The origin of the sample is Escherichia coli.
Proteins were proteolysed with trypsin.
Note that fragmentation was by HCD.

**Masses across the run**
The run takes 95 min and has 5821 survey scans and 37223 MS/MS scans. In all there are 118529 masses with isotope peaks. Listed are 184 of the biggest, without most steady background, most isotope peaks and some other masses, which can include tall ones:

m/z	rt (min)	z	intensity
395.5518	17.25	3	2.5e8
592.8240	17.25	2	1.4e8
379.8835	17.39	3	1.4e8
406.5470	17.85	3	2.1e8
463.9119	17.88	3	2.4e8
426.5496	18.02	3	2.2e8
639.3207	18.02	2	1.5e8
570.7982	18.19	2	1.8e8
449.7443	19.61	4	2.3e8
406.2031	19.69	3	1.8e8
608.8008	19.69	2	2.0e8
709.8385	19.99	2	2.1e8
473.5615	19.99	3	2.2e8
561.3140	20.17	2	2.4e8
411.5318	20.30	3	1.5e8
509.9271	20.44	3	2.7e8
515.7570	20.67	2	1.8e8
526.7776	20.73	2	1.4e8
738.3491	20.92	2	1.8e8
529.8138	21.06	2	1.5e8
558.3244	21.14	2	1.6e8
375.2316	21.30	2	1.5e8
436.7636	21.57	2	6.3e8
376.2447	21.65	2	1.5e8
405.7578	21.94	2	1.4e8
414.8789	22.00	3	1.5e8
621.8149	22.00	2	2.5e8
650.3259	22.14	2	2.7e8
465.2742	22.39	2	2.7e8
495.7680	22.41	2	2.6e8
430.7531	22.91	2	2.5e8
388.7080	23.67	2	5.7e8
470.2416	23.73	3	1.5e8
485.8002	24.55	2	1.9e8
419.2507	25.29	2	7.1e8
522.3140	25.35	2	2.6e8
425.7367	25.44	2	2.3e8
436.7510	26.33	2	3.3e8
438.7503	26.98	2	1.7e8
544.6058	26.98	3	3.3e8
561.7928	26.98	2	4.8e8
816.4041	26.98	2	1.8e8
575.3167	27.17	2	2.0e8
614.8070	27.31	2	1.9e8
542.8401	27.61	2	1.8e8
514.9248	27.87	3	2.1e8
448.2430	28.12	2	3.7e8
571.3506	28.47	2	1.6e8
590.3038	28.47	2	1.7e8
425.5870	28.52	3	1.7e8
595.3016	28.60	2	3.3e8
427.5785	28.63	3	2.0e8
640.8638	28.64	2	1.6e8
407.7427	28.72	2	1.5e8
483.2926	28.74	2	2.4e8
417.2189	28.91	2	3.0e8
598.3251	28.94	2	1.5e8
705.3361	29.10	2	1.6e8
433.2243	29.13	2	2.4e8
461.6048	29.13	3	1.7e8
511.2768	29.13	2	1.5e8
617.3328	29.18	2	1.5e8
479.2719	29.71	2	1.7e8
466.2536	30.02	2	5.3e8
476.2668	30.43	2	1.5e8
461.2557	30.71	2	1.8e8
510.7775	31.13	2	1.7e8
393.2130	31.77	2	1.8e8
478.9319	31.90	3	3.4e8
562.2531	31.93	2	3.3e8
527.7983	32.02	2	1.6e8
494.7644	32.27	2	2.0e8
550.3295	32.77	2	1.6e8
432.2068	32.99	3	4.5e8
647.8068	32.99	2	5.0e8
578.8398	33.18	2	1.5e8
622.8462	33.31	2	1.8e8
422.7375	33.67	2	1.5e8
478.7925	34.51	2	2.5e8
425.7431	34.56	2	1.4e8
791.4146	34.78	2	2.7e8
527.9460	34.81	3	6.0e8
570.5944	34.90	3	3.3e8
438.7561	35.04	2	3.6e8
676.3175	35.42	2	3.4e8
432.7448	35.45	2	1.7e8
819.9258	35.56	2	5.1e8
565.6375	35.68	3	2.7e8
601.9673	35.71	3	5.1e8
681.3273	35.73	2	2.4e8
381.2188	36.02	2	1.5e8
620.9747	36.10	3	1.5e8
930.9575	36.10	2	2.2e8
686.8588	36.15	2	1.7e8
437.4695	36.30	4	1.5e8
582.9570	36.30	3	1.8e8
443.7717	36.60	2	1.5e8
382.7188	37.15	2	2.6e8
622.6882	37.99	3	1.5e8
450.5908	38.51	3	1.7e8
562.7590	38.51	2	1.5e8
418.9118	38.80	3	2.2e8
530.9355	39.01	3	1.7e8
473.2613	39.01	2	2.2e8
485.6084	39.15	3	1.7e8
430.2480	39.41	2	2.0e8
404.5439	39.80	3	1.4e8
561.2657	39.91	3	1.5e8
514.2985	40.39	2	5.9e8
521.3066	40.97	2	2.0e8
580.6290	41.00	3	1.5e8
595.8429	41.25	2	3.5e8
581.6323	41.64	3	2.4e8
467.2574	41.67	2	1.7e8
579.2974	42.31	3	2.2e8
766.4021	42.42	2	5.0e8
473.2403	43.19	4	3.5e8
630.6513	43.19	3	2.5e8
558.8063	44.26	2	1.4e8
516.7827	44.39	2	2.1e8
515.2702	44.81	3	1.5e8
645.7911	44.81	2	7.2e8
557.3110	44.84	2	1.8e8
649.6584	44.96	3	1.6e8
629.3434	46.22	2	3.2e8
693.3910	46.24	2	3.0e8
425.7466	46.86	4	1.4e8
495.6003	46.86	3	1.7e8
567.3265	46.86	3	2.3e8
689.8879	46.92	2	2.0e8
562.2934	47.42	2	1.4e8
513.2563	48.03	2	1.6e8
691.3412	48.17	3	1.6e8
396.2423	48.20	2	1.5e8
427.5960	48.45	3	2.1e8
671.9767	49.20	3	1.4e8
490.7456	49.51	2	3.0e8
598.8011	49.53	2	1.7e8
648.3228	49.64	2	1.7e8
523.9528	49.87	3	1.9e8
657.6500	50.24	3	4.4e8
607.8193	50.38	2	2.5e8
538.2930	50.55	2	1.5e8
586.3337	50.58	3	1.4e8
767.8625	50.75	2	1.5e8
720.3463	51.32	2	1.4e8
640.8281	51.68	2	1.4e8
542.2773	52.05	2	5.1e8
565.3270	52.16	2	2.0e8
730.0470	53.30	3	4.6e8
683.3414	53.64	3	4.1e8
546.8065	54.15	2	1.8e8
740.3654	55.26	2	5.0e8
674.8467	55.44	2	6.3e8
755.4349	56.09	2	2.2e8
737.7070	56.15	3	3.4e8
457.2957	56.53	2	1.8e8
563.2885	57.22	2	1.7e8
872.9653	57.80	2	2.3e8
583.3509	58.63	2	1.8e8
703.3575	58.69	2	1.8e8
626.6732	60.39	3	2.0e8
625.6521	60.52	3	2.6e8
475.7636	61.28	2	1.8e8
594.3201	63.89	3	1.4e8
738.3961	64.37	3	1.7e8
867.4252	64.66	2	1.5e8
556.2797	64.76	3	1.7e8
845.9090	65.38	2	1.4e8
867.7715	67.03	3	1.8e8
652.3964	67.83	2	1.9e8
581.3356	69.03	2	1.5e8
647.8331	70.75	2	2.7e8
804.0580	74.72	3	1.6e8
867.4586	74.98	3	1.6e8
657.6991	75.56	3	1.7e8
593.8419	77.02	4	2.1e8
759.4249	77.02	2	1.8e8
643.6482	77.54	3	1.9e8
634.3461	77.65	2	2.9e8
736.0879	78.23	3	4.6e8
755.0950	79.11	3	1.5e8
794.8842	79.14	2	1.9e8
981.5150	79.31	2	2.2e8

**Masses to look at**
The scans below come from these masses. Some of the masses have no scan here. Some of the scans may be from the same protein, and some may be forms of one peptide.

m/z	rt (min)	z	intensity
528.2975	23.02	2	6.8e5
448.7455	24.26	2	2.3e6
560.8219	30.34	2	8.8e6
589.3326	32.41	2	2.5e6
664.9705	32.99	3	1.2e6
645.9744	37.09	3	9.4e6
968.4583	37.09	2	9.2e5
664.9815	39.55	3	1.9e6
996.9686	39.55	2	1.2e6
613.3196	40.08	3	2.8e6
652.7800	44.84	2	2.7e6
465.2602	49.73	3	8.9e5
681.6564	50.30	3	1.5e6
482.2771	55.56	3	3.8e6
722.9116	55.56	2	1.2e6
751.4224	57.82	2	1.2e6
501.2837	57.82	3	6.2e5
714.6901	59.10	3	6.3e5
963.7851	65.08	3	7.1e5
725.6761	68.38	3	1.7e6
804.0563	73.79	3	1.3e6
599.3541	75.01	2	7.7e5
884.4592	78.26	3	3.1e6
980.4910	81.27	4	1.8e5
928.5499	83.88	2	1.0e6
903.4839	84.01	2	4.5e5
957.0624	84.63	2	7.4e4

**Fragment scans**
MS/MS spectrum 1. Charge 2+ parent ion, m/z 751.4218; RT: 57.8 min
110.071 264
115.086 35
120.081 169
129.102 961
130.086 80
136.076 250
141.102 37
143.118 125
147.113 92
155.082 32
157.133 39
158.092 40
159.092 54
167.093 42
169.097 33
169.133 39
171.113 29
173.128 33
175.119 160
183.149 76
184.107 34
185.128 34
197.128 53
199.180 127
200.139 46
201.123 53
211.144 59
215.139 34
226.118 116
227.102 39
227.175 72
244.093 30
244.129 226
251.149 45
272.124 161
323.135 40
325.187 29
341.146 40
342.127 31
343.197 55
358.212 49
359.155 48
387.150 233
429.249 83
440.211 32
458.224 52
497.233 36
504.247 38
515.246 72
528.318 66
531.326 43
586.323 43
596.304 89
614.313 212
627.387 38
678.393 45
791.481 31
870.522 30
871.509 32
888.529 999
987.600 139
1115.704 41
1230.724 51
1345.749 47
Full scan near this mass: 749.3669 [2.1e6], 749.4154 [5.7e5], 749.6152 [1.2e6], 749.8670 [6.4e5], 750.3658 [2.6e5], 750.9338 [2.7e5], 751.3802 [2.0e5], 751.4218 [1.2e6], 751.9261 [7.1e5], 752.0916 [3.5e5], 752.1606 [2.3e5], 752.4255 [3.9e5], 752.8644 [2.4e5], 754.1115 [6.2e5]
Top hit: [+57.0215]-VDDKVPLFAVVSR
Est. probability: 0.90
Fragment assignments:
120.081  imm(F)
129.102  a_1
143.118  internal-AV-CO
158.092  y_1-NH3
169.133  internal-VP-CO
171.113  internal-AV
175.119  y_1
183.149  internal-PL-CO
197.128  internal-VP
211.144  internal-PL
244.129  a_2
272.124  b_2
343.197  internal-DKV
358.212  internal-PLF
359.155  a_3
387.150  b_3
429.249  internal-PLFA
458.224  internal-DDKV
497.233  b_4-H2O
515.246  b_4
528.318  internal-PLFAV
531.326  y_5
586.323  a_5
596.304  b_5-H2O
614.313  b_5
627.387  internal-PLFAVV
678.393  y_6
791.481  y_7
870.522  y_8-H2O
871.509  y_8-NH3
888.529  y_8
987.600  y_9
1115.704  y_10
1230.724  y_11
1345.749  y_12

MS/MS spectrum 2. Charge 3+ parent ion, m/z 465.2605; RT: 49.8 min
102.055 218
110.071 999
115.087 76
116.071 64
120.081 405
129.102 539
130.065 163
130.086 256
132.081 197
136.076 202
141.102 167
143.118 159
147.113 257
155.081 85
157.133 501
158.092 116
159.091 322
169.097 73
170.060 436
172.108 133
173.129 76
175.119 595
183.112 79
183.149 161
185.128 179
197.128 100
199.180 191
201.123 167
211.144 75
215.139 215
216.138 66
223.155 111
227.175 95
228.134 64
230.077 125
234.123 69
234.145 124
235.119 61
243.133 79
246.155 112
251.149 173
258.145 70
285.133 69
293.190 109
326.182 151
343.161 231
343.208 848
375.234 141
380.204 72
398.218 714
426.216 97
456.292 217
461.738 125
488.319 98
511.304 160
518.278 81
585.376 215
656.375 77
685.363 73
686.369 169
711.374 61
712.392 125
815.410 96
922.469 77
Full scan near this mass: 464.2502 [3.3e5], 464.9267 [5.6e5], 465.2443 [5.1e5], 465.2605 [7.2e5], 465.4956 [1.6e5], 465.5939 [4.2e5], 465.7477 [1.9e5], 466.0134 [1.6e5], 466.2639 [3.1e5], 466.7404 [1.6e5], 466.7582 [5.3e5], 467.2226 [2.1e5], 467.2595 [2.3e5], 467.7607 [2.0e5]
Top hit: LFHIPEAEIPAR isolated at M+1
Est. probability: 0.98
Fragment assignments:
102.055  imm(E)
110.071  imm(H)
120.081  imm(F)
158.092  y_1-NH3
172.108  y_3(2+)
175.119  y_1
246.155  y_2
326.182  y_3-NH3
343.208  y_3
380.204  b_3-H2O
398.218  b_3
456.292  y_4
511.304  b_4
656.375  y_6

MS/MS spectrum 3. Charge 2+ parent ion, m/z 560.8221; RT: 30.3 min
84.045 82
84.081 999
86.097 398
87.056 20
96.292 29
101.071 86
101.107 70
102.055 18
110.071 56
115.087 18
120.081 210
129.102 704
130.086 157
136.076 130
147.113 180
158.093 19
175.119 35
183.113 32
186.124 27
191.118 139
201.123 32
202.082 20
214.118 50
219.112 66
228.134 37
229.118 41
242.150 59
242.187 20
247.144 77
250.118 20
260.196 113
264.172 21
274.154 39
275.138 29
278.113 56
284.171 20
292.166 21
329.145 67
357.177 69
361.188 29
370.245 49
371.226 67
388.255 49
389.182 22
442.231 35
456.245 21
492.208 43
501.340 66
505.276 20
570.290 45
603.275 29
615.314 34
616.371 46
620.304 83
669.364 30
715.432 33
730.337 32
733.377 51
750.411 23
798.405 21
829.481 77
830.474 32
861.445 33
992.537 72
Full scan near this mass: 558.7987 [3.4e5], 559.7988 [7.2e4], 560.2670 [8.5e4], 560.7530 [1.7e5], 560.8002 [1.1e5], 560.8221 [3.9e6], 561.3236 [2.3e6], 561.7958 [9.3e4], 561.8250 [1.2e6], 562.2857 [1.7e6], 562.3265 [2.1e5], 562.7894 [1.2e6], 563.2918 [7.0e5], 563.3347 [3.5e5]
Top hit: KYNVDIQIK
Est. probability: 0.99
Fragment assignments:
84.045  imm(Q-NH3)
84.081  imm(K-NH3)
86.097  imm(L/I)
87.056  imm(N)
101.071  imm(Q)
101.107  a_1
129.102  y_1-H2O
130.086  y_1-NH3
136.076  imm(Y)
147.113  y_1
242.187  y_2-H2O
260.196  y_2
264.172  a_2
274.154  b_2-H2O
275.138  b_2-NH3
292.166  b_2
329.145  internal-NVD
357.177  internal-DIQ
370.245  y_3-H2O
371.226  y_3-NH3
388.255  y_3
389.182  b_3-NH3
442.231  internal-NVDI
456.245  internal-VDIQ
492.208  internal-YNVD
501.340  y_4
505.276  b_4
603.275  b_5-NH3
616.371  y_5
620.304  b_5
715.432  y_6
829.481  y_7
861.445  b_7
992.537  y_8

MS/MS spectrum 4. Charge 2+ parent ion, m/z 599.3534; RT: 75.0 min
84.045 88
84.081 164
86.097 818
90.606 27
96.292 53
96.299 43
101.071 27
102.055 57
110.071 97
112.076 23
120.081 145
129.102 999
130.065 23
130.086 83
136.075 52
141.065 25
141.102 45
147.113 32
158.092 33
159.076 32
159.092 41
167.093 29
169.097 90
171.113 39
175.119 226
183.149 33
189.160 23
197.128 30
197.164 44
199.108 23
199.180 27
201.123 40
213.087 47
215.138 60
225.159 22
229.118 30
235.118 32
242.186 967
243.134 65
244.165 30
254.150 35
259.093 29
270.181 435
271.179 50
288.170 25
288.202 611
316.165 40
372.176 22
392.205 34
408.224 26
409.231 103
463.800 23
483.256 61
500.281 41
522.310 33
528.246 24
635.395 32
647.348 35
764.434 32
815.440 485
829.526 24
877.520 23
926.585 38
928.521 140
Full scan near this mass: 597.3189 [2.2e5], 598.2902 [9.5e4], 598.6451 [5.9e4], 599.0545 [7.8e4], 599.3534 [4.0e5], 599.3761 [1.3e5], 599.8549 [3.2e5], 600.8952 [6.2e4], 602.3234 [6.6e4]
Top hit: [+57.0215]-VLLPAFPDIR
Est. probability: 0.65
Fragment assignments:
86.097  imm(L/I)
120.081  imm(F)
129.102  a_1
141.102  internal-PA-CO
158.092  y_1-NH3
169.097  internal-PA
175.119  y_1
201.123  internal-DI-CO
213.087  internal-PD
229.118  internal-DI
242.186  a_2
270.181  b_2
271.179  y_2-NH3
288.202  y_2
316.165  internal-PAF
408.224  y_7(2+)
483.256  y_4-NH3
500.281  y_4
528.246  internal-PAFPD
647.348  y_5
815.440  y_7
928.521  y_8

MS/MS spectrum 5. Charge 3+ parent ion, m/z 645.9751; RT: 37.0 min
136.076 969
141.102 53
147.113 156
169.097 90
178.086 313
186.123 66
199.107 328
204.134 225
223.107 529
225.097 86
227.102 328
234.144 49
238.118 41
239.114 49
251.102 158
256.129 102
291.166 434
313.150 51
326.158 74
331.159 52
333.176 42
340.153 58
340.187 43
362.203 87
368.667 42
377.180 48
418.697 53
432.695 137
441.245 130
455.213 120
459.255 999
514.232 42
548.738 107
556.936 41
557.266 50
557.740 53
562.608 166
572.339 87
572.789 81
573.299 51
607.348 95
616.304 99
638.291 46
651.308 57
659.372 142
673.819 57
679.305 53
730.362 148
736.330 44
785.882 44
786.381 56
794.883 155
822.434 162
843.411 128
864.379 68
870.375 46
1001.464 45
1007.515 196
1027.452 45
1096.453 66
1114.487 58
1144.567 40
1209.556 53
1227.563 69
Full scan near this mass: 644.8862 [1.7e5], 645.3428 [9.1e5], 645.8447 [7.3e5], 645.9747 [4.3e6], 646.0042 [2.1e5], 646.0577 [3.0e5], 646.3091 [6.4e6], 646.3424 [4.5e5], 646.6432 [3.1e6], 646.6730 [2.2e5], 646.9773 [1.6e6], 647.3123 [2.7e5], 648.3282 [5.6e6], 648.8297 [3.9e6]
Top hit: YSPELDSHGQYSLPASGK
Est. probability: 0.99
Fragment assignments:
136.076  imm(Y)
141.102  internal-PA-CO
147.113  y_1
169.097  internal-PA
186.123  y_2-H2O
199.107  internal-PE-CO
204.134  y_2
223.107  a_2
225.097  internal-SH
227.102  internal-PE
238.118  internal-PAS-H2O
251.102  b_2
256.129  internal-PAS
291.166  y_3
313.150  internal-PASG
340.187  internal-PEL
362.203  y_4
441.245  y_5-H2O
455.213  internal-PELD
459.255  y_5
548.738  b_10-H2O(2+)
557.740  b_10(2+)
562.608  y_16(3+)
572.339  y_6
572.789  y_11(2+)
616.304  y_12(2+)
659.372  y_7
673.819  y_13(2+)
679.305  internal-PELDSH
730.362  y_14(2+)
785.882  y_15-H2O(2+)
786.381  y_15-H2O(2+) M+1
794.883  y_15(2+)
822.434  y_8
843.411  y_16(2+)
1007.515  y_10
1114.487  b_10
1144.567  y_11

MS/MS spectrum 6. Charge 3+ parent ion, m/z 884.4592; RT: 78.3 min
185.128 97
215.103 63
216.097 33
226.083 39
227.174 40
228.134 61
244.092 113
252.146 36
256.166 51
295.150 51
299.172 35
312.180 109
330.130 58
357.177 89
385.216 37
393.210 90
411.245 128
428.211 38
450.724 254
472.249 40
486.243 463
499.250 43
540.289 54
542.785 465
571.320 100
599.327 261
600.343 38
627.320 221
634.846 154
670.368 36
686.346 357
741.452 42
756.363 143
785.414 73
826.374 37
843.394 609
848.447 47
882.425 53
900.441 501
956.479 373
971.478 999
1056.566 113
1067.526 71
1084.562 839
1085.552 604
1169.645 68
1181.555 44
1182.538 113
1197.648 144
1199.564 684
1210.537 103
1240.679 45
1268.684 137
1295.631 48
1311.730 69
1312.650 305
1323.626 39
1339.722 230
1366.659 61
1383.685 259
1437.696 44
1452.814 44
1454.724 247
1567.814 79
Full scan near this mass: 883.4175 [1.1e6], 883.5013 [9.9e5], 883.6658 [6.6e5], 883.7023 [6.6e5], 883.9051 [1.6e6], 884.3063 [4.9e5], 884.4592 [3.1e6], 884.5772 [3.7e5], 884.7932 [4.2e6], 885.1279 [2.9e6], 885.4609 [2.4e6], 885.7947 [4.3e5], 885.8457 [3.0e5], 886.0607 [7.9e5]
Top hit: REVSVDVDALLAAINEISESEVHR
Est. probability: 0.99
Fragment assignments:
185.128  internal-AL
215.103  internal-VD
216.097  internal-NE-CO
226.083  internal-NE-H2O
227.174  internal-LL
228.134  internal-IN
244.092  internal-NE
256.166  internal-LAA
295.150  y_2-NH3
299.172  internal-AIN
312.180  y_2
330.130  internal-DVD
357.177  internal-INE
385.216  b_3
393.210  b_7(2+)
411.245  y_3
428.211  internal-AINE
450.724  b_8(2+)
472.249  b_4
486.243  b_9(2+)
540.289  y_4
542.785  b_10(2+)
571.320  b_5
599.327  b_11(2+)
627.320  y_5
634.846  b_12(2+)
670.368  b_13(2+)
686.346  b_6
756.363  y_6
785.414  b_7
826.374  y_7-NH3
843.394  y_7
848.447  b_16(2+)
882.425  b_8-H2O
900.441  b_8
956.479  y_8
971.478  b_9
1056.566  a_10
1067.526  b_10-NH3
1084.562  b_10
1169.645  a_11
1181.555  y_10-H2O
1182.538  y_10-NH3
1197.648  b_11
1199.564  y_10
1268.684  b_12
1295.631  y_11-NH3
1311.730  a_13
1312.650  y_11
1339.722  b_13
1366.659  y_12-NH3
1383.685  y_12
1437.696  y_13-NH3
1452.814  b_14
1454.724  y_13
1567.814  y_14

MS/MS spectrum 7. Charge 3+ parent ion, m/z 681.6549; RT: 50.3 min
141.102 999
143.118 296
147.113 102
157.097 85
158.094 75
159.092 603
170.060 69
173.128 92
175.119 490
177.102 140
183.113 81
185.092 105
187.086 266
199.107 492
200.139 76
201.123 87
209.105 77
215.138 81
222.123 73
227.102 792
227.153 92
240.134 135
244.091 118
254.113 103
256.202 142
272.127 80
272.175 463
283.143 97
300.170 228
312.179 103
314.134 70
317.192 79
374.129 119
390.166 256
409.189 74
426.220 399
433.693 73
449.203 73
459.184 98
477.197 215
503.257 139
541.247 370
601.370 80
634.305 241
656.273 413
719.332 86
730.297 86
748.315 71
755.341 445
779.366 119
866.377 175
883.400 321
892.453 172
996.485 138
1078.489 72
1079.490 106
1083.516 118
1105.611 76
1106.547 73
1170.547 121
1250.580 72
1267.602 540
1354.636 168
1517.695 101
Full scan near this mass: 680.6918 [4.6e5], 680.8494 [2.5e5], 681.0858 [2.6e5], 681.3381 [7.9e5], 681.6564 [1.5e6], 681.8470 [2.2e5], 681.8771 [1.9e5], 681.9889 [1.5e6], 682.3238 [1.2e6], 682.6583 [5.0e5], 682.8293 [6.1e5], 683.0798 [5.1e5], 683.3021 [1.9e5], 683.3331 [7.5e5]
Top hit: IWPEYSPSSLQVDDNHR
Est. probability: 0.98
Fragment assignments:
157.097  internal-SP-CO
158.094  y_1-NH3
159.092  imm(W)
173.128  internal-SL-CO
175.119  y_1
183.113  internal-SL-H2O
185.092  internal-SP
199.107  internal-PE-CO
201.123  internal-SL
227.102  internal-PE
272.175  a_2
300.170  b_2
312.179  y_2
390.166  internal-PEY
409.189  y_3-NH3
426.220  y_3
433.693  y_7-NH3(2+)
477.197  internal-PEYS
541.247  y_4
634.305  y_11(2+)
656.273  y_5
755.341  y_6
866.377  y_7-NH3
883.400  y_7
996.485  y_8
1083.516  y_9
1170.547  y_10
1250.580  y_11-NH3
1267.602  y_11
1354.636  y_12
1517.695  y_13

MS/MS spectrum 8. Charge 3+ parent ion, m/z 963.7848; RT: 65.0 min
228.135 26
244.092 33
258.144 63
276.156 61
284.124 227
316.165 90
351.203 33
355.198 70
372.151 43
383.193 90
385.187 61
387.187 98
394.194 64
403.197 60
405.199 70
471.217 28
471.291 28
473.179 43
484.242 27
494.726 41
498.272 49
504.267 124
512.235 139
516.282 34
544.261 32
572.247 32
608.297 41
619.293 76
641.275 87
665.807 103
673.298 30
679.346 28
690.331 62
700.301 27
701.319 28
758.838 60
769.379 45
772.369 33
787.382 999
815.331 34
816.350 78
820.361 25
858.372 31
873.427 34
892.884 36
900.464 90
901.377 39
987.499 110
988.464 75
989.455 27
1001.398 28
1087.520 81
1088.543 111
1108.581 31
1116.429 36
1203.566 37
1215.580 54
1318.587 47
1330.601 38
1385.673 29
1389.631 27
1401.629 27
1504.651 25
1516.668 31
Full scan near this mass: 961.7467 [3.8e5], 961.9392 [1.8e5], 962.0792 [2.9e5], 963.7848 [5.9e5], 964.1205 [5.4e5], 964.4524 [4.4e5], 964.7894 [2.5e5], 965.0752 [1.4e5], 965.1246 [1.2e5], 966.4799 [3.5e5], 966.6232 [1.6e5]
Top hit: GIPAFSIYGHDVQDADDTSIPADVEEK
Est. probability: 0.99
Fragment assignments:
228.135  internal-VQ
244.092  internal-QD
258.144  y_2-H2O
276.156  y_2
284.124  internal-PAD
316.165  internal-PAF
383.193  internal-PADV
385.187  y_7-H2O(2+)
387.187  y_3-H2O
394.194  y_7(2+)
403.197  internal-PAFS
405.199  y_3
473.179  internal-YGHD
504.267  y_4
512.235  internal-PADVE
516.282  internal-PAFSI
619.293  y_5
641.275  internal-PADVEE
673.298  y_6-NH3
679.346  internal-PAFSIY
690.331  y_6
769.379  y_7-H2O
787.382  y_7
892.884  b_17-NH3(2+)
900.464  y_8
987.499  y_9
1088.543  y_10
1203.566  y_11
1318.587  y_12
1385.673  b_13
1389.631  y_13
1504.651  y_14

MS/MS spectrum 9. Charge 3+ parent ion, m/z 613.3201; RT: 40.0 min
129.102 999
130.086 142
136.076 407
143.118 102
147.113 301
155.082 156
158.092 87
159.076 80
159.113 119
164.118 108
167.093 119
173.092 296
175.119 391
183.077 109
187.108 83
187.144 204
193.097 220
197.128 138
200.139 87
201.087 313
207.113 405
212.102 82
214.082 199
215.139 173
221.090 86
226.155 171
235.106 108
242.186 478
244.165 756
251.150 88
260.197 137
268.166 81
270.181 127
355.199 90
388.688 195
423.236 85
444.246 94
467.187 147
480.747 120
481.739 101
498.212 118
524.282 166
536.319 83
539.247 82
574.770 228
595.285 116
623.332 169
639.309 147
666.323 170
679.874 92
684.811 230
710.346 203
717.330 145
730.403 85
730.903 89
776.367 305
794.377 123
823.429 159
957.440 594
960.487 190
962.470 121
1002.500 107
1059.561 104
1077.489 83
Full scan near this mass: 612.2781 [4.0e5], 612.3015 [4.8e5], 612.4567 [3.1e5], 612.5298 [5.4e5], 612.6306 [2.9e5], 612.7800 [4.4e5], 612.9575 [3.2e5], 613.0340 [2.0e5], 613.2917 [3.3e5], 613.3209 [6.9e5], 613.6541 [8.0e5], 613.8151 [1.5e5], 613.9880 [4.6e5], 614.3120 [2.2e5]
Top hit: GSSFTLSVVHLHEAEPK
Est. probability: 0.99
Fragment assignments:
129.102  y_1-H2O
130.086  y_1-NH3
147.113  y_1
187.108  y_3(2+)
214.082  b_3-H2O
226.155  y_2-H2O
244.165  y_2
355.199  y_3-H2O
423.236  internal-SVVH
444.246  y_4
467.187  internal-HEAE
480.747  y_8(2+)
623.332  y_11(2+)
679.874  y_12(2+)
710.346  y_6
730.403  y_13(2+)
730.903  y_13(2+) M+1
823.429  y_7
960.487  y_8
1059.561  y_9

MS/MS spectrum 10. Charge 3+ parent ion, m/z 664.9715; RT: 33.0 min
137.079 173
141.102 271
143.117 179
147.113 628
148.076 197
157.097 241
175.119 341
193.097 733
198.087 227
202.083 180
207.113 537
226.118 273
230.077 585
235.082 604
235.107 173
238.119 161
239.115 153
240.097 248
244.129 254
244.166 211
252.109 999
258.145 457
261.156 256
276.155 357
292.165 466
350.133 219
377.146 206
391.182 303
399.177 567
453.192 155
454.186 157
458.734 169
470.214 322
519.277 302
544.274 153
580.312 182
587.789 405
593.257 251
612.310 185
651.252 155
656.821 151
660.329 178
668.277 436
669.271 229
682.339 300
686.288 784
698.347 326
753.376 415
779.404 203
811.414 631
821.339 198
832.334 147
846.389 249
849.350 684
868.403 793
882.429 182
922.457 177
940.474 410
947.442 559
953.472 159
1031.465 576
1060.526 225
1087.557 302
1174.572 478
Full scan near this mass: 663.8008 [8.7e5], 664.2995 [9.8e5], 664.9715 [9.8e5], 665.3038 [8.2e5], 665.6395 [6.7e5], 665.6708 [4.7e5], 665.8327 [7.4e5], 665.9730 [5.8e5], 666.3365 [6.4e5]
Top hit: none found

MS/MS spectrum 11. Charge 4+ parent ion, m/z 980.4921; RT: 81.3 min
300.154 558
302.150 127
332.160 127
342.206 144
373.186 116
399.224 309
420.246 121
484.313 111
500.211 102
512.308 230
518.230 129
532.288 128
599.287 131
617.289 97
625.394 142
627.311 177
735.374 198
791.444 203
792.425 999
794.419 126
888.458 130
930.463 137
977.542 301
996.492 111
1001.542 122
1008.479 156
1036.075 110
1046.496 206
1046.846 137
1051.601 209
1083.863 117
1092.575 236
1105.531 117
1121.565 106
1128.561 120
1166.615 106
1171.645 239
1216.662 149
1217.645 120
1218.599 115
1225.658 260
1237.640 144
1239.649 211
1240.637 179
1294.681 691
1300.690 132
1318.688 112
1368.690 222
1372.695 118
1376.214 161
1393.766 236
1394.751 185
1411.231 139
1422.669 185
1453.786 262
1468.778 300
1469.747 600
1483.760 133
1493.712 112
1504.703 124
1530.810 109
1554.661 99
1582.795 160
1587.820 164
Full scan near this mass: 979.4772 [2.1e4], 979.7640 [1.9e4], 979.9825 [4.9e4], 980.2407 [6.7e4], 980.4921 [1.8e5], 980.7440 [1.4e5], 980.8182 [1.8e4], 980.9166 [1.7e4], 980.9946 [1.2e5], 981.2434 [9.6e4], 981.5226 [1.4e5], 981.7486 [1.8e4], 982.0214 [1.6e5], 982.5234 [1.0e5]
Top hit: GPFTDVYSVMANWGANHGVLTIGHVGADFITLASMLR isolated at M+1
Est. probability: 0.85
Fragment assignments:
302.150  b_3
500.211  b_5-H2O
518.230  b_5
599.287  b_6-H2O
617.289  b_6
791.444  y_7
794.419  y_15(2+)
1036.075  y_20(2+)
1051.601  y_9
1166.615  y_10
1216.662  y_24-H2O(2+)
1225.658  y_24(2+)
1237.640  y_11
1294.681  y_12
1318.688  y_25(2+)
1393.766  y_13
1411.231  y_27(2+)
1530.810  y_14
1587.820  y_15

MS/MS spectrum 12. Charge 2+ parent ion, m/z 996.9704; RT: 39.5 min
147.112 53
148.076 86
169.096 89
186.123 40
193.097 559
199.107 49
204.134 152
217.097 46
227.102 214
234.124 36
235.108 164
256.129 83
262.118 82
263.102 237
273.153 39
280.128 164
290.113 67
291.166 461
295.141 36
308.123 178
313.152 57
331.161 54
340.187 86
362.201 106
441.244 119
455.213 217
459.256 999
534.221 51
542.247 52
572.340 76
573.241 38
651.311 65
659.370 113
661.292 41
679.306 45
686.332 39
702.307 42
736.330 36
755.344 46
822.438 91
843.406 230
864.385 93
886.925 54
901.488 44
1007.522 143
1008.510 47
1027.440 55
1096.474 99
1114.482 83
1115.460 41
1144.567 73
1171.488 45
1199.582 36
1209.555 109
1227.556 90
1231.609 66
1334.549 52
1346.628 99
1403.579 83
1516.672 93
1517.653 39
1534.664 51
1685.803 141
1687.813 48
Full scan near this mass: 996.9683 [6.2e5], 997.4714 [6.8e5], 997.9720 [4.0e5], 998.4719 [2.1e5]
Against scan 5, this peptide measures about 57.02 Da heavier. Shared peaks include that scan's y_4, y_5, y_6, y_7, y_8, y_10, y_11 and y_16(2+). Moved by the same mass: scan 5's b_2 to 308.123, b_10 to 1171.488.
Top hit: [+57.0215]-YSPELDSHGQYSLPASGK
Est. probability: 0.85
Fragment assignments:
147.112  y_1
169.096  internal-PA
186.123  y_2-H2O
193.097  a_1
199.107  internal-PE-CO
204.134  y_2
227.102  internal-PE
256.129  internal-PAS
273.153  y_3-H2O
280.128  a_2
290.113  b_2-H2O
291.166  y_3
308.123  b_2
313.152  internal-PASG
340.187  internal-PEL
362.201  y_4
441.244  y_5-H2O
455.213  internal-PELD
459.256  y_5
534.221  b_4
542.247  internal-PELDS
572.340  y_6
659.370  y_7
679.306  internal-PELDSH
702.307  b_12-H2O(2+)
822.438  y_8
843.406  y_16(2+)
886.925  y_17(2+)
1007.522  y_10
1144.567  y_11
1171.488  b_10
1231.609  y_12
1334.549  b_11
1346.628  y_13
1403.579  b_12-H2O
1516.672  b_13-H2O
1517.653  b_13-NH3
1534.664  b_13
1685.803  y_16

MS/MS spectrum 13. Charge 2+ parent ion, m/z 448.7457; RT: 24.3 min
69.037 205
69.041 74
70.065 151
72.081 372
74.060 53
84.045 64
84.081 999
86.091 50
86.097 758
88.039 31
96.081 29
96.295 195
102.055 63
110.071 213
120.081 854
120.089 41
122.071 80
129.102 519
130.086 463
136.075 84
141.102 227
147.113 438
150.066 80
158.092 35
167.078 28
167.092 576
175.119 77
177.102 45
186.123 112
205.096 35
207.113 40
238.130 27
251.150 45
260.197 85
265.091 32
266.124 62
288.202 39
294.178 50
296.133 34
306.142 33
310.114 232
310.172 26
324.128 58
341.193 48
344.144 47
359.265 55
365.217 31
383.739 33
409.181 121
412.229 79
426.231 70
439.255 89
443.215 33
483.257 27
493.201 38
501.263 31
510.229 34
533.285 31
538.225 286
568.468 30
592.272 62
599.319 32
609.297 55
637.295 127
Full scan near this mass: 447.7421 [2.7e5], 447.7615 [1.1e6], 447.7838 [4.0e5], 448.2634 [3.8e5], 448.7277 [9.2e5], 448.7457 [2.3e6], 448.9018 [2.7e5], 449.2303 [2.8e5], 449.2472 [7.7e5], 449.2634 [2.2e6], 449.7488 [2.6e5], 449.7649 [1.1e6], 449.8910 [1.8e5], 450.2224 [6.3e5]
Top hit: [+57.0215]-HDVEVLK
Est. probability: 0.20
Also possible: H[+57.0215]DVEVLK (0.15)
Fragment assignments (top candidate):
72.081  imm(V)
84.045  imm(E-H2O)
84.081  imm(K-NH3)
86.097  imm(L/I)
88.039  imm(D)
102.055  imm(E)
110.071  imm(H)
129.102  y_1-H2O
130.086  y_1-NH3
147.113  y_1
167.092  a_1
260.197  y_2
310.114  b_2
344.144  internal-DVE
359.265  y_3
409.181  b_3
443.215  internal-DVEV
510.229  a_4
538.225  b_4
609.297  a_5
637.295  b_5

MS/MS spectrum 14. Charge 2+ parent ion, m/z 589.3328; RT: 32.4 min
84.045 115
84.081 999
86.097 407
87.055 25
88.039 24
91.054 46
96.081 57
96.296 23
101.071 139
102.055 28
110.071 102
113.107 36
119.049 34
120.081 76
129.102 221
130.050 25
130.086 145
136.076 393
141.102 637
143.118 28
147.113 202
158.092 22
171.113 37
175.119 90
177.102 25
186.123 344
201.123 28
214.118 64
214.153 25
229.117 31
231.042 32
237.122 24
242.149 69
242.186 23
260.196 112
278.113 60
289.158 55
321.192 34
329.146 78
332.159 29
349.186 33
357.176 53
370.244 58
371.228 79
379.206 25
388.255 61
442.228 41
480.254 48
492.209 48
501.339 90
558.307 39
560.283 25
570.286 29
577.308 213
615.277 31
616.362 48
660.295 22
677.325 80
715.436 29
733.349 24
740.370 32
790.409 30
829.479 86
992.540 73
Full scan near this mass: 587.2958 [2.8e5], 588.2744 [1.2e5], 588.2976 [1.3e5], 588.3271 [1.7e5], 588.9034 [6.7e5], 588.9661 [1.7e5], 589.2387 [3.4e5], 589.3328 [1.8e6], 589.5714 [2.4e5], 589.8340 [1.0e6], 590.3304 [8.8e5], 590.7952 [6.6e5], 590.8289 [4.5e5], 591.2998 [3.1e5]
Relative to scan 3, this peptide measures about 57.02 Da heavier. Shared peaks include scan 3's y_1, y_2, y_3, y_4, y_5, y_6, y_7 and y_8. Moved by the same mass: that scan's b_2 to 349.186, b_5 to 677.325.
Top hit: [+57.0215]-KYNVDIQIK
Est. probability: 0.80
Also possible: K[+57.0215]YNVDIQIK (0.10)
Fragment assignments (top candidate):
84.045  imm(Q-NH3)
84.081  imm(K-NH3)
86.097  imm(L/I)
87.055  imm(N)
88.039  imm(D)
101.071  imm(Q)
129.102  y_1-H2O
130.086  y_1-NH3
136.076  imm(Y)
147.113  y_1
186.123  b_1
242.186  y_2-H2O
260.196  y_2
321.192  a_2
329.146  internal-NVD
332.159  b_2-NH3
349.186  b_2
357.176  internal-DIQ
370.244  y_3-H2O
371.228  y_3-NH3
388.255  y_3
442.228  internal-NVDI
492.209  internal-YNVD
501.339  y_4
616.362  y_5
660.295  b_5-NH3
677.325  b_5
715.436  y_6
790.409  b_6
829.479  y_7
992.540  y_8

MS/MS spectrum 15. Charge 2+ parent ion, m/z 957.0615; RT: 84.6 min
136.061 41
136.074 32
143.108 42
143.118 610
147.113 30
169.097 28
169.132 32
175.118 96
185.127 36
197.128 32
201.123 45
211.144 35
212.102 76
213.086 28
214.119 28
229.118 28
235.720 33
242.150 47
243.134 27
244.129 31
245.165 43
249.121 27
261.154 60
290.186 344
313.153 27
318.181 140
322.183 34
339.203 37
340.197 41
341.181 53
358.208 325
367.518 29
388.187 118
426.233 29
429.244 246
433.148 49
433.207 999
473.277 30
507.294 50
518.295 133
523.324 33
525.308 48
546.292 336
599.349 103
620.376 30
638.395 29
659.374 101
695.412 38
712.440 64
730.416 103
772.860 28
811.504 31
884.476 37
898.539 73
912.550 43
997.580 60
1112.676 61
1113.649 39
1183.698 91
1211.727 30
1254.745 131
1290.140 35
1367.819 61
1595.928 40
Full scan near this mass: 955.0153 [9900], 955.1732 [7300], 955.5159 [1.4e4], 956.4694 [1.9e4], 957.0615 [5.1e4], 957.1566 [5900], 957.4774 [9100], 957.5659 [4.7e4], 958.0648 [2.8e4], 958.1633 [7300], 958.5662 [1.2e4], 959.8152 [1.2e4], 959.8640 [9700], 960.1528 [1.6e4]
Top hit: [+57.0215]-LFDIIAATISVLGIAPNK
Est. probability: 0.75
Fragment assignments:
143.118  a_1
147.113  y_1
169.097  internal-AP
185.127  internal-IA
201.123  internal-IS
212.102  internal-PN
229.118  internal-DI
242.150  internal-GIA
244.129  y_2-NH3
261.154  y_2
290.186  a_2
318.181  b_2
339.203  internal-GIAP
340.197  y_3-H2O
341.181  y_3-NH3
358.208  y_3
429.244  y_4
433.207  b_3
518.295  a_4
525.308  y_5-NH3
546.292  b_4
599.349  y_6
659.374  b_5
695.412  y_7-NH3
712.440  y_7
730.416  b_6
811.504  y_8
884.476  b_8-H2O
898.539  y_9
997.580  b_9-H2O
1112.676  y_11
1183.698  y_12
1254.745  y_13
1367.819  y_14
1595.928  y_16

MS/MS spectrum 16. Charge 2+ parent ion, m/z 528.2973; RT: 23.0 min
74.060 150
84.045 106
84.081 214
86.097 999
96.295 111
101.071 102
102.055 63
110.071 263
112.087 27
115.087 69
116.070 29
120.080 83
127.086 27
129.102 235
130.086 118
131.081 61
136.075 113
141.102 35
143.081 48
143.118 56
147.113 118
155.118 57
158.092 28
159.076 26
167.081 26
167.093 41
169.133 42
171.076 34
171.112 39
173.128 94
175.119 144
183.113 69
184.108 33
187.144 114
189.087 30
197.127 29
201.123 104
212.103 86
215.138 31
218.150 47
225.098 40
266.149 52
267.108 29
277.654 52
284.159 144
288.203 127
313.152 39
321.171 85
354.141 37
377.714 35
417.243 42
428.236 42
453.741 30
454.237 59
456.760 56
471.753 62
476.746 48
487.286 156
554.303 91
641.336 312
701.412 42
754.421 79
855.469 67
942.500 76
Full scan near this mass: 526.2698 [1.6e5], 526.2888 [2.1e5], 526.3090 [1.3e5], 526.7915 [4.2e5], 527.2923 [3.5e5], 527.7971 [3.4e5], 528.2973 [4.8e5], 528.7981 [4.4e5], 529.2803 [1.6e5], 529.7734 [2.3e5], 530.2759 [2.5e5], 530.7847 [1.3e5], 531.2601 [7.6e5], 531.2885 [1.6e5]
Top hit: ISTISHELR
Est. probability: 0.99
Fragment assignments:
74.060  imm(T)
84.045  imm(E-H2O)
86.097  imm(L/I)
102.055  imm(E)
110.071  imm(H)
112.087  imm(R-NH3)
158.092  y_1-NH3
171.076  internal-ST-H2O
173.128  a_2
175.119  y_1
183.113  b_2-H2O
187.144  internal-TI-CO
189.087  internal-ST
197.127  internal-TI-H2O
201.123  b_2
215.138  internal-TI
225.098  internal-SH
267.108  internal-HE
277.654  y_4(2+)
284.159  b_3-H2O
288.203  y_2
321.171  y_5(2+)
354.141  internal-SHE
377.714  y_6(2+)
417.243  y_3
428.236  y_7(2+)
471.753  y_8(2+)
554.303  y_4
641.336  y_5
754.421  y_6
855.469  y_7
942.500  y_8

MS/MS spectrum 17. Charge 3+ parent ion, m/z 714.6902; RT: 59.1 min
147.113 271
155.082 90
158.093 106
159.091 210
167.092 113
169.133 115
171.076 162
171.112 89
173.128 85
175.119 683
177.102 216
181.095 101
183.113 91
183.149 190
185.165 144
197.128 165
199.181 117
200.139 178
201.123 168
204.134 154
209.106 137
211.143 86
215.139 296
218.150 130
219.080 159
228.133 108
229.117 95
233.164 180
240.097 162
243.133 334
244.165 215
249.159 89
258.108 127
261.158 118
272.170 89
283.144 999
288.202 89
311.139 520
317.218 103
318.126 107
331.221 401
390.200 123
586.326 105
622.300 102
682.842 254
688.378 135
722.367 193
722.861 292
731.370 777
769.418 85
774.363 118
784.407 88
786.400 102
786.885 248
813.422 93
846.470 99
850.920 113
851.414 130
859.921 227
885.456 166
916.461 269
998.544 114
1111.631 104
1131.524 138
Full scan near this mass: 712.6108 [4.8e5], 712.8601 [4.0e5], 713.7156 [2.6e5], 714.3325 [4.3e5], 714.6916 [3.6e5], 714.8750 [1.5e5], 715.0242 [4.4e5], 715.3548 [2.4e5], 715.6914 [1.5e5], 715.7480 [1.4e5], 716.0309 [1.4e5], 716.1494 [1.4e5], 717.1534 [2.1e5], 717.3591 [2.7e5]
Top hit: YFIEQPPLTSYDELDRR
Est. probability: 0.90
Fragment assignments:
158.093  y_1-NH3
175.119  y_1
183.149  internal-PL-CO
197.128  internal-LT-H2O
201.123  internal-LD-CO
211.143  internal-PL
215.139  internal-LT
229.117  internal-LD
233.164  internal-FI-CO
240.097  internal-EQ-H2O
243.133  internal-IE
258.108  internal-EQ
261.158  internal-FI
283.144  a_2
311.139  b_2
331.221  y_2
390.200  internal-FIE
682.842  y_11(2+)
688.378  y_5
722.367  y_12-H2O(2+)
722.861  y_12-NH3(2+)
731.370  y_12(2+)
786.400  y_13-H2O(2+)
786.885  y_13-NH3(2+)
850.920  y_14-H2O(2+)
851.414  y_14-NH3(2+)
859.921  y_14(2+)
916.461  y_15(2+)

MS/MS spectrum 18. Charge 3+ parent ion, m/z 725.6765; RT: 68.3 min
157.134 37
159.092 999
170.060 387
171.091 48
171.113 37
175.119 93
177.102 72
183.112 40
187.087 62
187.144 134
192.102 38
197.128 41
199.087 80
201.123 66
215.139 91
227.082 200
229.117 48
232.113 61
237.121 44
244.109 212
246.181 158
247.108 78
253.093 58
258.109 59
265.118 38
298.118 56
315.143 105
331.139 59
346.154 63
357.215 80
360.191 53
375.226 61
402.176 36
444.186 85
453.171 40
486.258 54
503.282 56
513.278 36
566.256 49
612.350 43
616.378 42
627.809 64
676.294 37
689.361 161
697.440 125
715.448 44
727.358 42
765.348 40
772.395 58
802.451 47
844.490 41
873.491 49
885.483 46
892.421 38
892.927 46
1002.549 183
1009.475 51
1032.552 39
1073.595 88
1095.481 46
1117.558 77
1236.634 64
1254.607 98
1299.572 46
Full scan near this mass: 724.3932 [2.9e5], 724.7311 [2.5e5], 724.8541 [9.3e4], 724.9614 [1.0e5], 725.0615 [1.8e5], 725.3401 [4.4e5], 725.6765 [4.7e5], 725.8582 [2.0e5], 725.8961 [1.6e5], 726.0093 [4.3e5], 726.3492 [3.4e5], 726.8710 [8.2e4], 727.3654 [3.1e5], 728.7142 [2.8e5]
Top hit: WGFSGWAQHDEAIWQEVK isolated at M+1
Est. probability: 0.99
Fragment assignments:
159.092  imm(W)
244.109  b_2
246.181  y_2
315.143  internal-GWA
331.139  internal-SGW
357.215  y_3-H2O
375.226  y_3
402.176  internal-SGWA
444.186  internal-WQE
453.171  internal-HDEA
486.258  y_4-NH3
503.282  y_4
627.809  y_10(2+)
689.361  y_5
727.358  y_12(2+)
802.451  y_6
873.491  y_7
892.421  y_15(2+)
892.927  y_15(2+) M+1
1117.558  y_9
1254.607  y_10

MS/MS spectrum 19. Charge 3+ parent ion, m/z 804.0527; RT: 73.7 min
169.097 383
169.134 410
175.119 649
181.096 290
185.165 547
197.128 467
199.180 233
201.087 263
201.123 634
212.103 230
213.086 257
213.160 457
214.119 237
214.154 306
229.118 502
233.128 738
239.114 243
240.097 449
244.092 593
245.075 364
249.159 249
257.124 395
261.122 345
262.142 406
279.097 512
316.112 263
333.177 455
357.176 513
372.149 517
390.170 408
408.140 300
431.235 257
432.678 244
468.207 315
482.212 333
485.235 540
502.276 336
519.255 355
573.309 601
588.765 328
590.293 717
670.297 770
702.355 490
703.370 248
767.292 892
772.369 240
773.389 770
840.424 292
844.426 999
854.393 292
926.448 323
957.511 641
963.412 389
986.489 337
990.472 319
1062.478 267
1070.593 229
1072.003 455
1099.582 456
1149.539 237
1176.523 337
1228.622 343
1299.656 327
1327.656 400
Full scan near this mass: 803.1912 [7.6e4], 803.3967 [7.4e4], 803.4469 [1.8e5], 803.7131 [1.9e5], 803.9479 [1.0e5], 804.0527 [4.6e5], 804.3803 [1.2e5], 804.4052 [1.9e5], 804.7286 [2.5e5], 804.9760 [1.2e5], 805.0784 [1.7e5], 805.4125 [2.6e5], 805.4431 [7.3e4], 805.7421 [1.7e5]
Top hit: IDQK[+58.0055]IYDEAELEMALAWADK
Est. probability: 0.30
Fragment assignments:
201.123  a_2
229.118  b_2
262.142  y_2
333.177  y_3
357.176  b_3
519.255  y_4
590.293  y_5
703.370  y_6
854.393  b_14(2+)

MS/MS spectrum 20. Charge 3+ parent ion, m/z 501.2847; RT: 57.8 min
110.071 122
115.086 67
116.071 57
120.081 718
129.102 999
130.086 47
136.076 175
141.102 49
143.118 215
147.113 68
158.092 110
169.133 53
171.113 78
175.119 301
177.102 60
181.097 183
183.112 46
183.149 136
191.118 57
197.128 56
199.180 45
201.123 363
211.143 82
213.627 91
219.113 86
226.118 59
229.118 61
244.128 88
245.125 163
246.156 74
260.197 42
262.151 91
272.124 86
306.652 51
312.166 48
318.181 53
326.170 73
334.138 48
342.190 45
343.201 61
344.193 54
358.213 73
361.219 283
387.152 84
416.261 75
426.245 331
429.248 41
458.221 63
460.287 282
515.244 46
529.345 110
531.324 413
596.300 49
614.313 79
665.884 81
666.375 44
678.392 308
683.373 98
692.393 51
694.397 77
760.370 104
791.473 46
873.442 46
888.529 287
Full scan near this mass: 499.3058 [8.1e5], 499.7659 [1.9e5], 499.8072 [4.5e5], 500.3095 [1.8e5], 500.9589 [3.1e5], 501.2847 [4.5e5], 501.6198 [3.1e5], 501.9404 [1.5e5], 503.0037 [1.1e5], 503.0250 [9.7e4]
The same neutral mass as scan 1, at another charge and at about the same time. Recurring here: that scan's b_3, b_4, b_5, y_1, y_5, y_6, y_7 and y_8.
Top hit: [+57.0215]-VDDKVPLFAVVSR
Est. probability: 0.70
Fragment assignments:
120.081  imm(F)
129.102  a_1
143.118  internal-AV-CO
158.092  y_1-NH3
169.133  internal-VP-CO
171.113  internal-AV
175.119  y_1
183.149  internal-PL-CO
191.118  internal-FA-CO
197.128  internal-VP
211.143  internal-PL
219.113  internal-FA
244.128  a_2
245.125  y_2-NH3
262.151  y_2
272.124  b_2
318.181  internal-FAV
344.193  y_3-NH3
358.213  internal-PLF
361.219  y_3
387.152  b_3
429.248  internal-PLFA
458.221  internal-DDKV
460.287  y_4
515.244  b_4
531.324  y_5
596.300  b_5-H2O
614.313  b_5
678.392  y_6
791.473  y_7
888.529  y_8

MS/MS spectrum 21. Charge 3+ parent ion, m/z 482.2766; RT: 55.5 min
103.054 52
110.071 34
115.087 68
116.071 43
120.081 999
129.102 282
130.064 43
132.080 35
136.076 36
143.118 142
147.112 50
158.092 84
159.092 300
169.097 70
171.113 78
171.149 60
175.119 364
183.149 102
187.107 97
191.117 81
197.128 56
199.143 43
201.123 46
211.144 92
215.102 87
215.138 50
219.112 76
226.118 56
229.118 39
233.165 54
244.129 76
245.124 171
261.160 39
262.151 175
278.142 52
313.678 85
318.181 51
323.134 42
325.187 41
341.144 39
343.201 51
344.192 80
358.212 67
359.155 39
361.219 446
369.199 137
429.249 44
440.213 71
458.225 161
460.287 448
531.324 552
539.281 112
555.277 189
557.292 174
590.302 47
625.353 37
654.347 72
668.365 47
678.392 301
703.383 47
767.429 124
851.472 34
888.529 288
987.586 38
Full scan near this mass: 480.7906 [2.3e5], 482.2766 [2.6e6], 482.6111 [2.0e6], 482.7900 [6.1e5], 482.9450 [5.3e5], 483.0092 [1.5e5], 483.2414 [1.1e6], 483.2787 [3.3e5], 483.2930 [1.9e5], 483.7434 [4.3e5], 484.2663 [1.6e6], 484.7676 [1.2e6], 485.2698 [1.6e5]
Relative to scan 1, this peptide measures about 57.02 Da lighter. The peaks in common include scan 1's y_1, y_5, y_6 and y_8. Moved by the same mass: that scan's b_2 to 215.102, b_4 to 458.225, b_5 to 557.292.
Top hit: VDDKVPLFAVVSR
Est. probability: 0.98
Fragment assignments:
120.081  imm(F)
143.118  internal-AV-CO
158.092  y_1-NH3
171.113  internal-AV
171.149  internal-VV-CO
175.119  y_1
183.149  internal-PL-CO
187.107  a_2
191.117  internal-FA-CO
197.128  internal-VP
199.143  internal-VV
211.144  internal-PL
215.102  b_2
219.112  internal-FA
233.165  internal-LF-CO
244.129  internal-DK
245.124  y_2-NH3
261.160  internal-LF
262.151  y_2
318.181  internal-FAV
344.192  y_3-NH3
358.212  internal-PLF
359.155  internal-DDK
361.219  y_3
429.249  internal-PLFA
440.213  b_4-H2O
458.225  b_4
460.287  y_4
531.324  y_5
539.281  b_5-H2O
557.292  b_5
654.347  b_6
678.392  y_6
767.429  b_7
888.529  y_8

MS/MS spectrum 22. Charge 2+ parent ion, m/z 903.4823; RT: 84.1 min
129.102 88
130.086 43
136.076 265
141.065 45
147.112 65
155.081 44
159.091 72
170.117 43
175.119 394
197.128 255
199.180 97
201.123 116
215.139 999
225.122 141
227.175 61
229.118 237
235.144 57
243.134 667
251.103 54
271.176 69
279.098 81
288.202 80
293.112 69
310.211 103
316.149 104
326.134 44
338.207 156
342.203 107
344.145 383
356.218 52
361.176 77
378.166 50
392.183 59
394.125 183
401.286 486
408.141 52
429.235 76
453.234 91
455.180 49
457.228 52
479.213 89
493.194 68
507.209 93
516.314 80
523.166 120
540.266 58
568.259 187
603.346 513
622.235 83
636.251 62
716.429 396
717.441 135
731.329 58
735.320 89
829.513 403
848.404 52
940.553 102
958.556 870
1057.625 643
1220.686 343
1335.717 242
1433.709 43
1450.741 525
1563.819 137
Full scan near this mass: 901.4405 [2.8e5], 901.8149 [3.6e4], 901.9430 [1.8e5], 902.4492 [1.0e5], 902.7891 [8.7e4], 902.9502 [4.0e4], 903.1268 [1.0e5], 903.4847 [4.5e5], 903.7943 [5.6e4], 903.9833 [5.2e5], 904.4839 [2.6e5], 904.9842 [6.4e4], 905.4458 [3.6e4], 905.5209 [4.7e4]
Top hit: ELIDDYVELISDLIR
Est. probability: 0.99
Fragment assignments:
136.076  imm(Y)
175.119  y_1
199.180  internal-LI-CO
201.123  internal-IS
215.139  a_2
225.122  b_2-H2O
227.175  internal-LI
229.118  internal-ID
243.134  b_2
251.103  internal-DY-CO
271.176  y_2-NH3
279.098  internal-DY
288.202  y_2
316.149  internal-ISD
338.207  b_3-H2O
342.203  internal-LID
344.145  internal-IDD
356.218  b_3
378.166  internal-DYV
392.183  internal-YVE
394.125  internal-DDY
401.286  y_3
429.235  internal-LISD
453.234  b_4-H2O
457.228  internal-LIDD
493.194  internal-DDYV
507.209  internal-IDDY
516.314  y_4
568.259  b_5-H2O
603.346  y_5
716.429  y_6
731.329  b_6-H2O
829.513  y_7
848.404  b_7
940.553  y_8-H2O
958.556  y_8
1057.625  y_9
1220.686  y_10
1335.717  y_11
1433.709  y_12-NH3
1450.741  y_12
1563.819  y_13

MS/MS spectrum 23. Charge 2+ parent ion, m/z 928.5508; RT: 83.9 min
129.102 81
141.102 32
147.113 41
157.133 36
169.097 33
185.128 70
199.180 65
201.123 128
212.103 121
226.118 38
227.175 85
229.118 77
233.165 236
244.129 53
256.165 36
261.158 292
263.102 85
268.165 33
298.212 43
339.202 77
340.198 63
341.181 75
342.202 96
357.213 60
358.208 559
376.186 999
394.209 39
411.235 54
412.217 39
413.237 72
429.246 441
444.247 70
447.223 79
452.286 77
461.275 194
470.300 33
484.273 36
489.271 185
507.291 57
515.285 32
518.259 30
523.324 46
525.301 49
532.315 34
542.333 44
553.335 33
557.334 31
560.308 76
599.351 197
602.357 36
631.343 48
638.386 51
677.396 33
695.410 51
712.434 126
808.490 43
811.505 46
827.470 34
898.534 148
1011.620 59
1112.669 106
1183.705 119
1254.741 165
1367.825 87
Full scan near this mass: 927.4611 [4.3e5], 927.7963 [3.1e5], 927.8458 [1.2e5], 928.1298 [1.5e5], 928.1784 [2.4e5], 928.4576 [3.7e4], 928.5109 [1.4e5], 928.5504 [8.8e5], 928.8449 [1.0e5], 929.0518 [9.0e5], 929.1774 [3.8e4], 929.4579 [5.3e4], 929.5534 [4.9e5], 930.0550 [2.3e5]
Top hit: LFDIIAATISVLGIAPNK
Est. probability: 0.99
Fragment assignments:
129.102  y_1-H2O
141.102  internal-AP-CO
147.113  y_1
157.133  internal-IA-CO
169.097  internal-AP
185.128  internal-IA
199.180  internal-II-CO
201.123  internal-IS
212.103  internal-PN
227.175  internal-II
229.118  internal-DI
233.165  a_2
244.129  y_2-NH3
256.165  internal-IAA
261.158  b_2
263.102  internal-FD
298.212  internal-IIA
339.202  internal-GIAP
340.198  y_3-H2O
341.181  y_3-NH3
342.202  internal-DII
357.213  internal-IAAT
358.208  y_3
376.186  b_3
411.235  y_4-H2O
412.217  y_4-NH3
413.237  internal-DIIA
429.246  y_4
461.275  a_4
489.271  b_4
525.301  y_5-NH3
542.333  y_5
599.351  y_6
602.357  b_5
695.410  y_7-NH3
712.434  y_7
811.505  y_8
827.470  b_8-H2O
898.534  y_9
1011.620  y_10
1112.669  y_11
1183.705  y_12
1254.741  y_13
1367.825  y_14

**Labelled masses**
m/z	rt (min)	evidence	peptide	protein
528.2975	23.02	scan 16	ISTISHELR	arcB
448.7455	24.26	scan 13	[+57.0215]-HDVEVLK (only a guess)	arcB, if the peptide is right
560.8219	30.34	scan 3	KYNVDIQIK	pliG
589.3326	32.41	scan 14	[+57.0215]-KYNVDIQIK (site uncertain)	pliG
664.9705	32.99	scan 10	unknown	-
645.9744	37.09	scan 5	YSPELDSHGQYSLPASGK	pliG
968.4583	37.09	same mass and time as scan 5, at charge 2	YSPELDSHGQYSLPASGK	pliG
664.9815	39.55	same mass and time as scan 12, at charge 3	[+57.0215]-YSPELDSHGQYSLPASGK	pliG
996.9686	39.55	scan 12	[+57.0215]-YSPELDSHGQYSLPASGK	pliG
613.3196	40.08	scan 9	GSSFTLSVVHLHEAEPK	minC
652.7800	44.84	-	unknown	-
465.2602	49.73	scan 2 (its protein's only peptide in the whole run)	LFHIPEAEIPAR isolated at M+1	rbbA (rests on one peptide)
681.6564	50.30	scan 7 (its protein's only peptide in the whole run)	IWPEYSPSSLQVDDNHR	panZ (rests on one peptide)
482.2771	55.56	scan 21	VDDKVPLFAVVSR	glgA
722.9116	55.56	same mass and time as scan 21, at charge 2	VDDKVPLFAVVSR	glgA
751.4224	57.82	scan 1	[+57.0215]-VDDKVPLFAVVSR	glgA
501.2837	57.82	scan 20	[+57.0215]-VDDKVPLFAVVSR (uncertain)	glgA, if the peptide is right
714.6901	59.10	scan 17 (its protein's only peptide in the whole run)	YFIEQPPLTSYDELDRR	rbbA (rests on one peptide)
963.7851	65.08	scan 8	GIPAFSIYGHDVQDADDTSIPADVEEK	fucI
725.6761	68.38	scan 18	WGFSGWAQHDEAIWQEVK isolated at M+1	rlmL
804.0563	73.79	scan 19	IDQK[+58.0055]IYDEAELEMALAWADK (only a guess)	fucI, if the peptide is right
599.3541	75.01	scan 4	[+57.0215]-VLLPAFPDIR (uncertain)	glgA, if the peptide is right
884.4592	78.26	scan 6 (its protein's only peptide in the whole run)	REVSVDVDALLAAINEISESEVHR	yodD (rests on one peptide)
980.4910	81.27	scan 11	GPFTDVYSVMANWGANHGVLTIGHVGADFITLASMLR isolated at M+1	fucI
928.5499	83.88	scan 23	LFDIIAATISVLGIAPNK	rlmL
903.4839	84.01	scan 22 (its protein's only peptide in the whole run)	ELIDDYVELISDLIR	mntR (rests on one peptide)
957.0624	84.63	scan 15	[+57.0215]-LFDIIAATISVLGIAPNK (uncertain)	rlmL, if the peptide is right

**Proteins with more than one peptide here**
- Scans 2 and 17: 2 peptides of Ribosome-associated ATPase (rbbA, P37624). These scans cover residues 376-387 and 611-627 of its 911 residues.
- Scans 3, 5, 12 and 14: 2 peptides of Inhibitor of g-type lysozyme (pliG, P76002). These scans cover residues 89-106 and 125-133 of its 133 residues.
- Scans 8 and 11: 2 peptides of L-fucose isomerase (fucI, Q8X6R5). These scans cover residues 132-158 and 512-548 of its 591 residues. Scan 19 may belong here too.
- Scans 18 and 23: 2 peptides of Ribosomal RNA large subunit methyltransferase K/L (rlmL, Q8XDB2). These scans cover residues 223-240 and 459-476 of its 702 residues. Scan 15 may belong here too.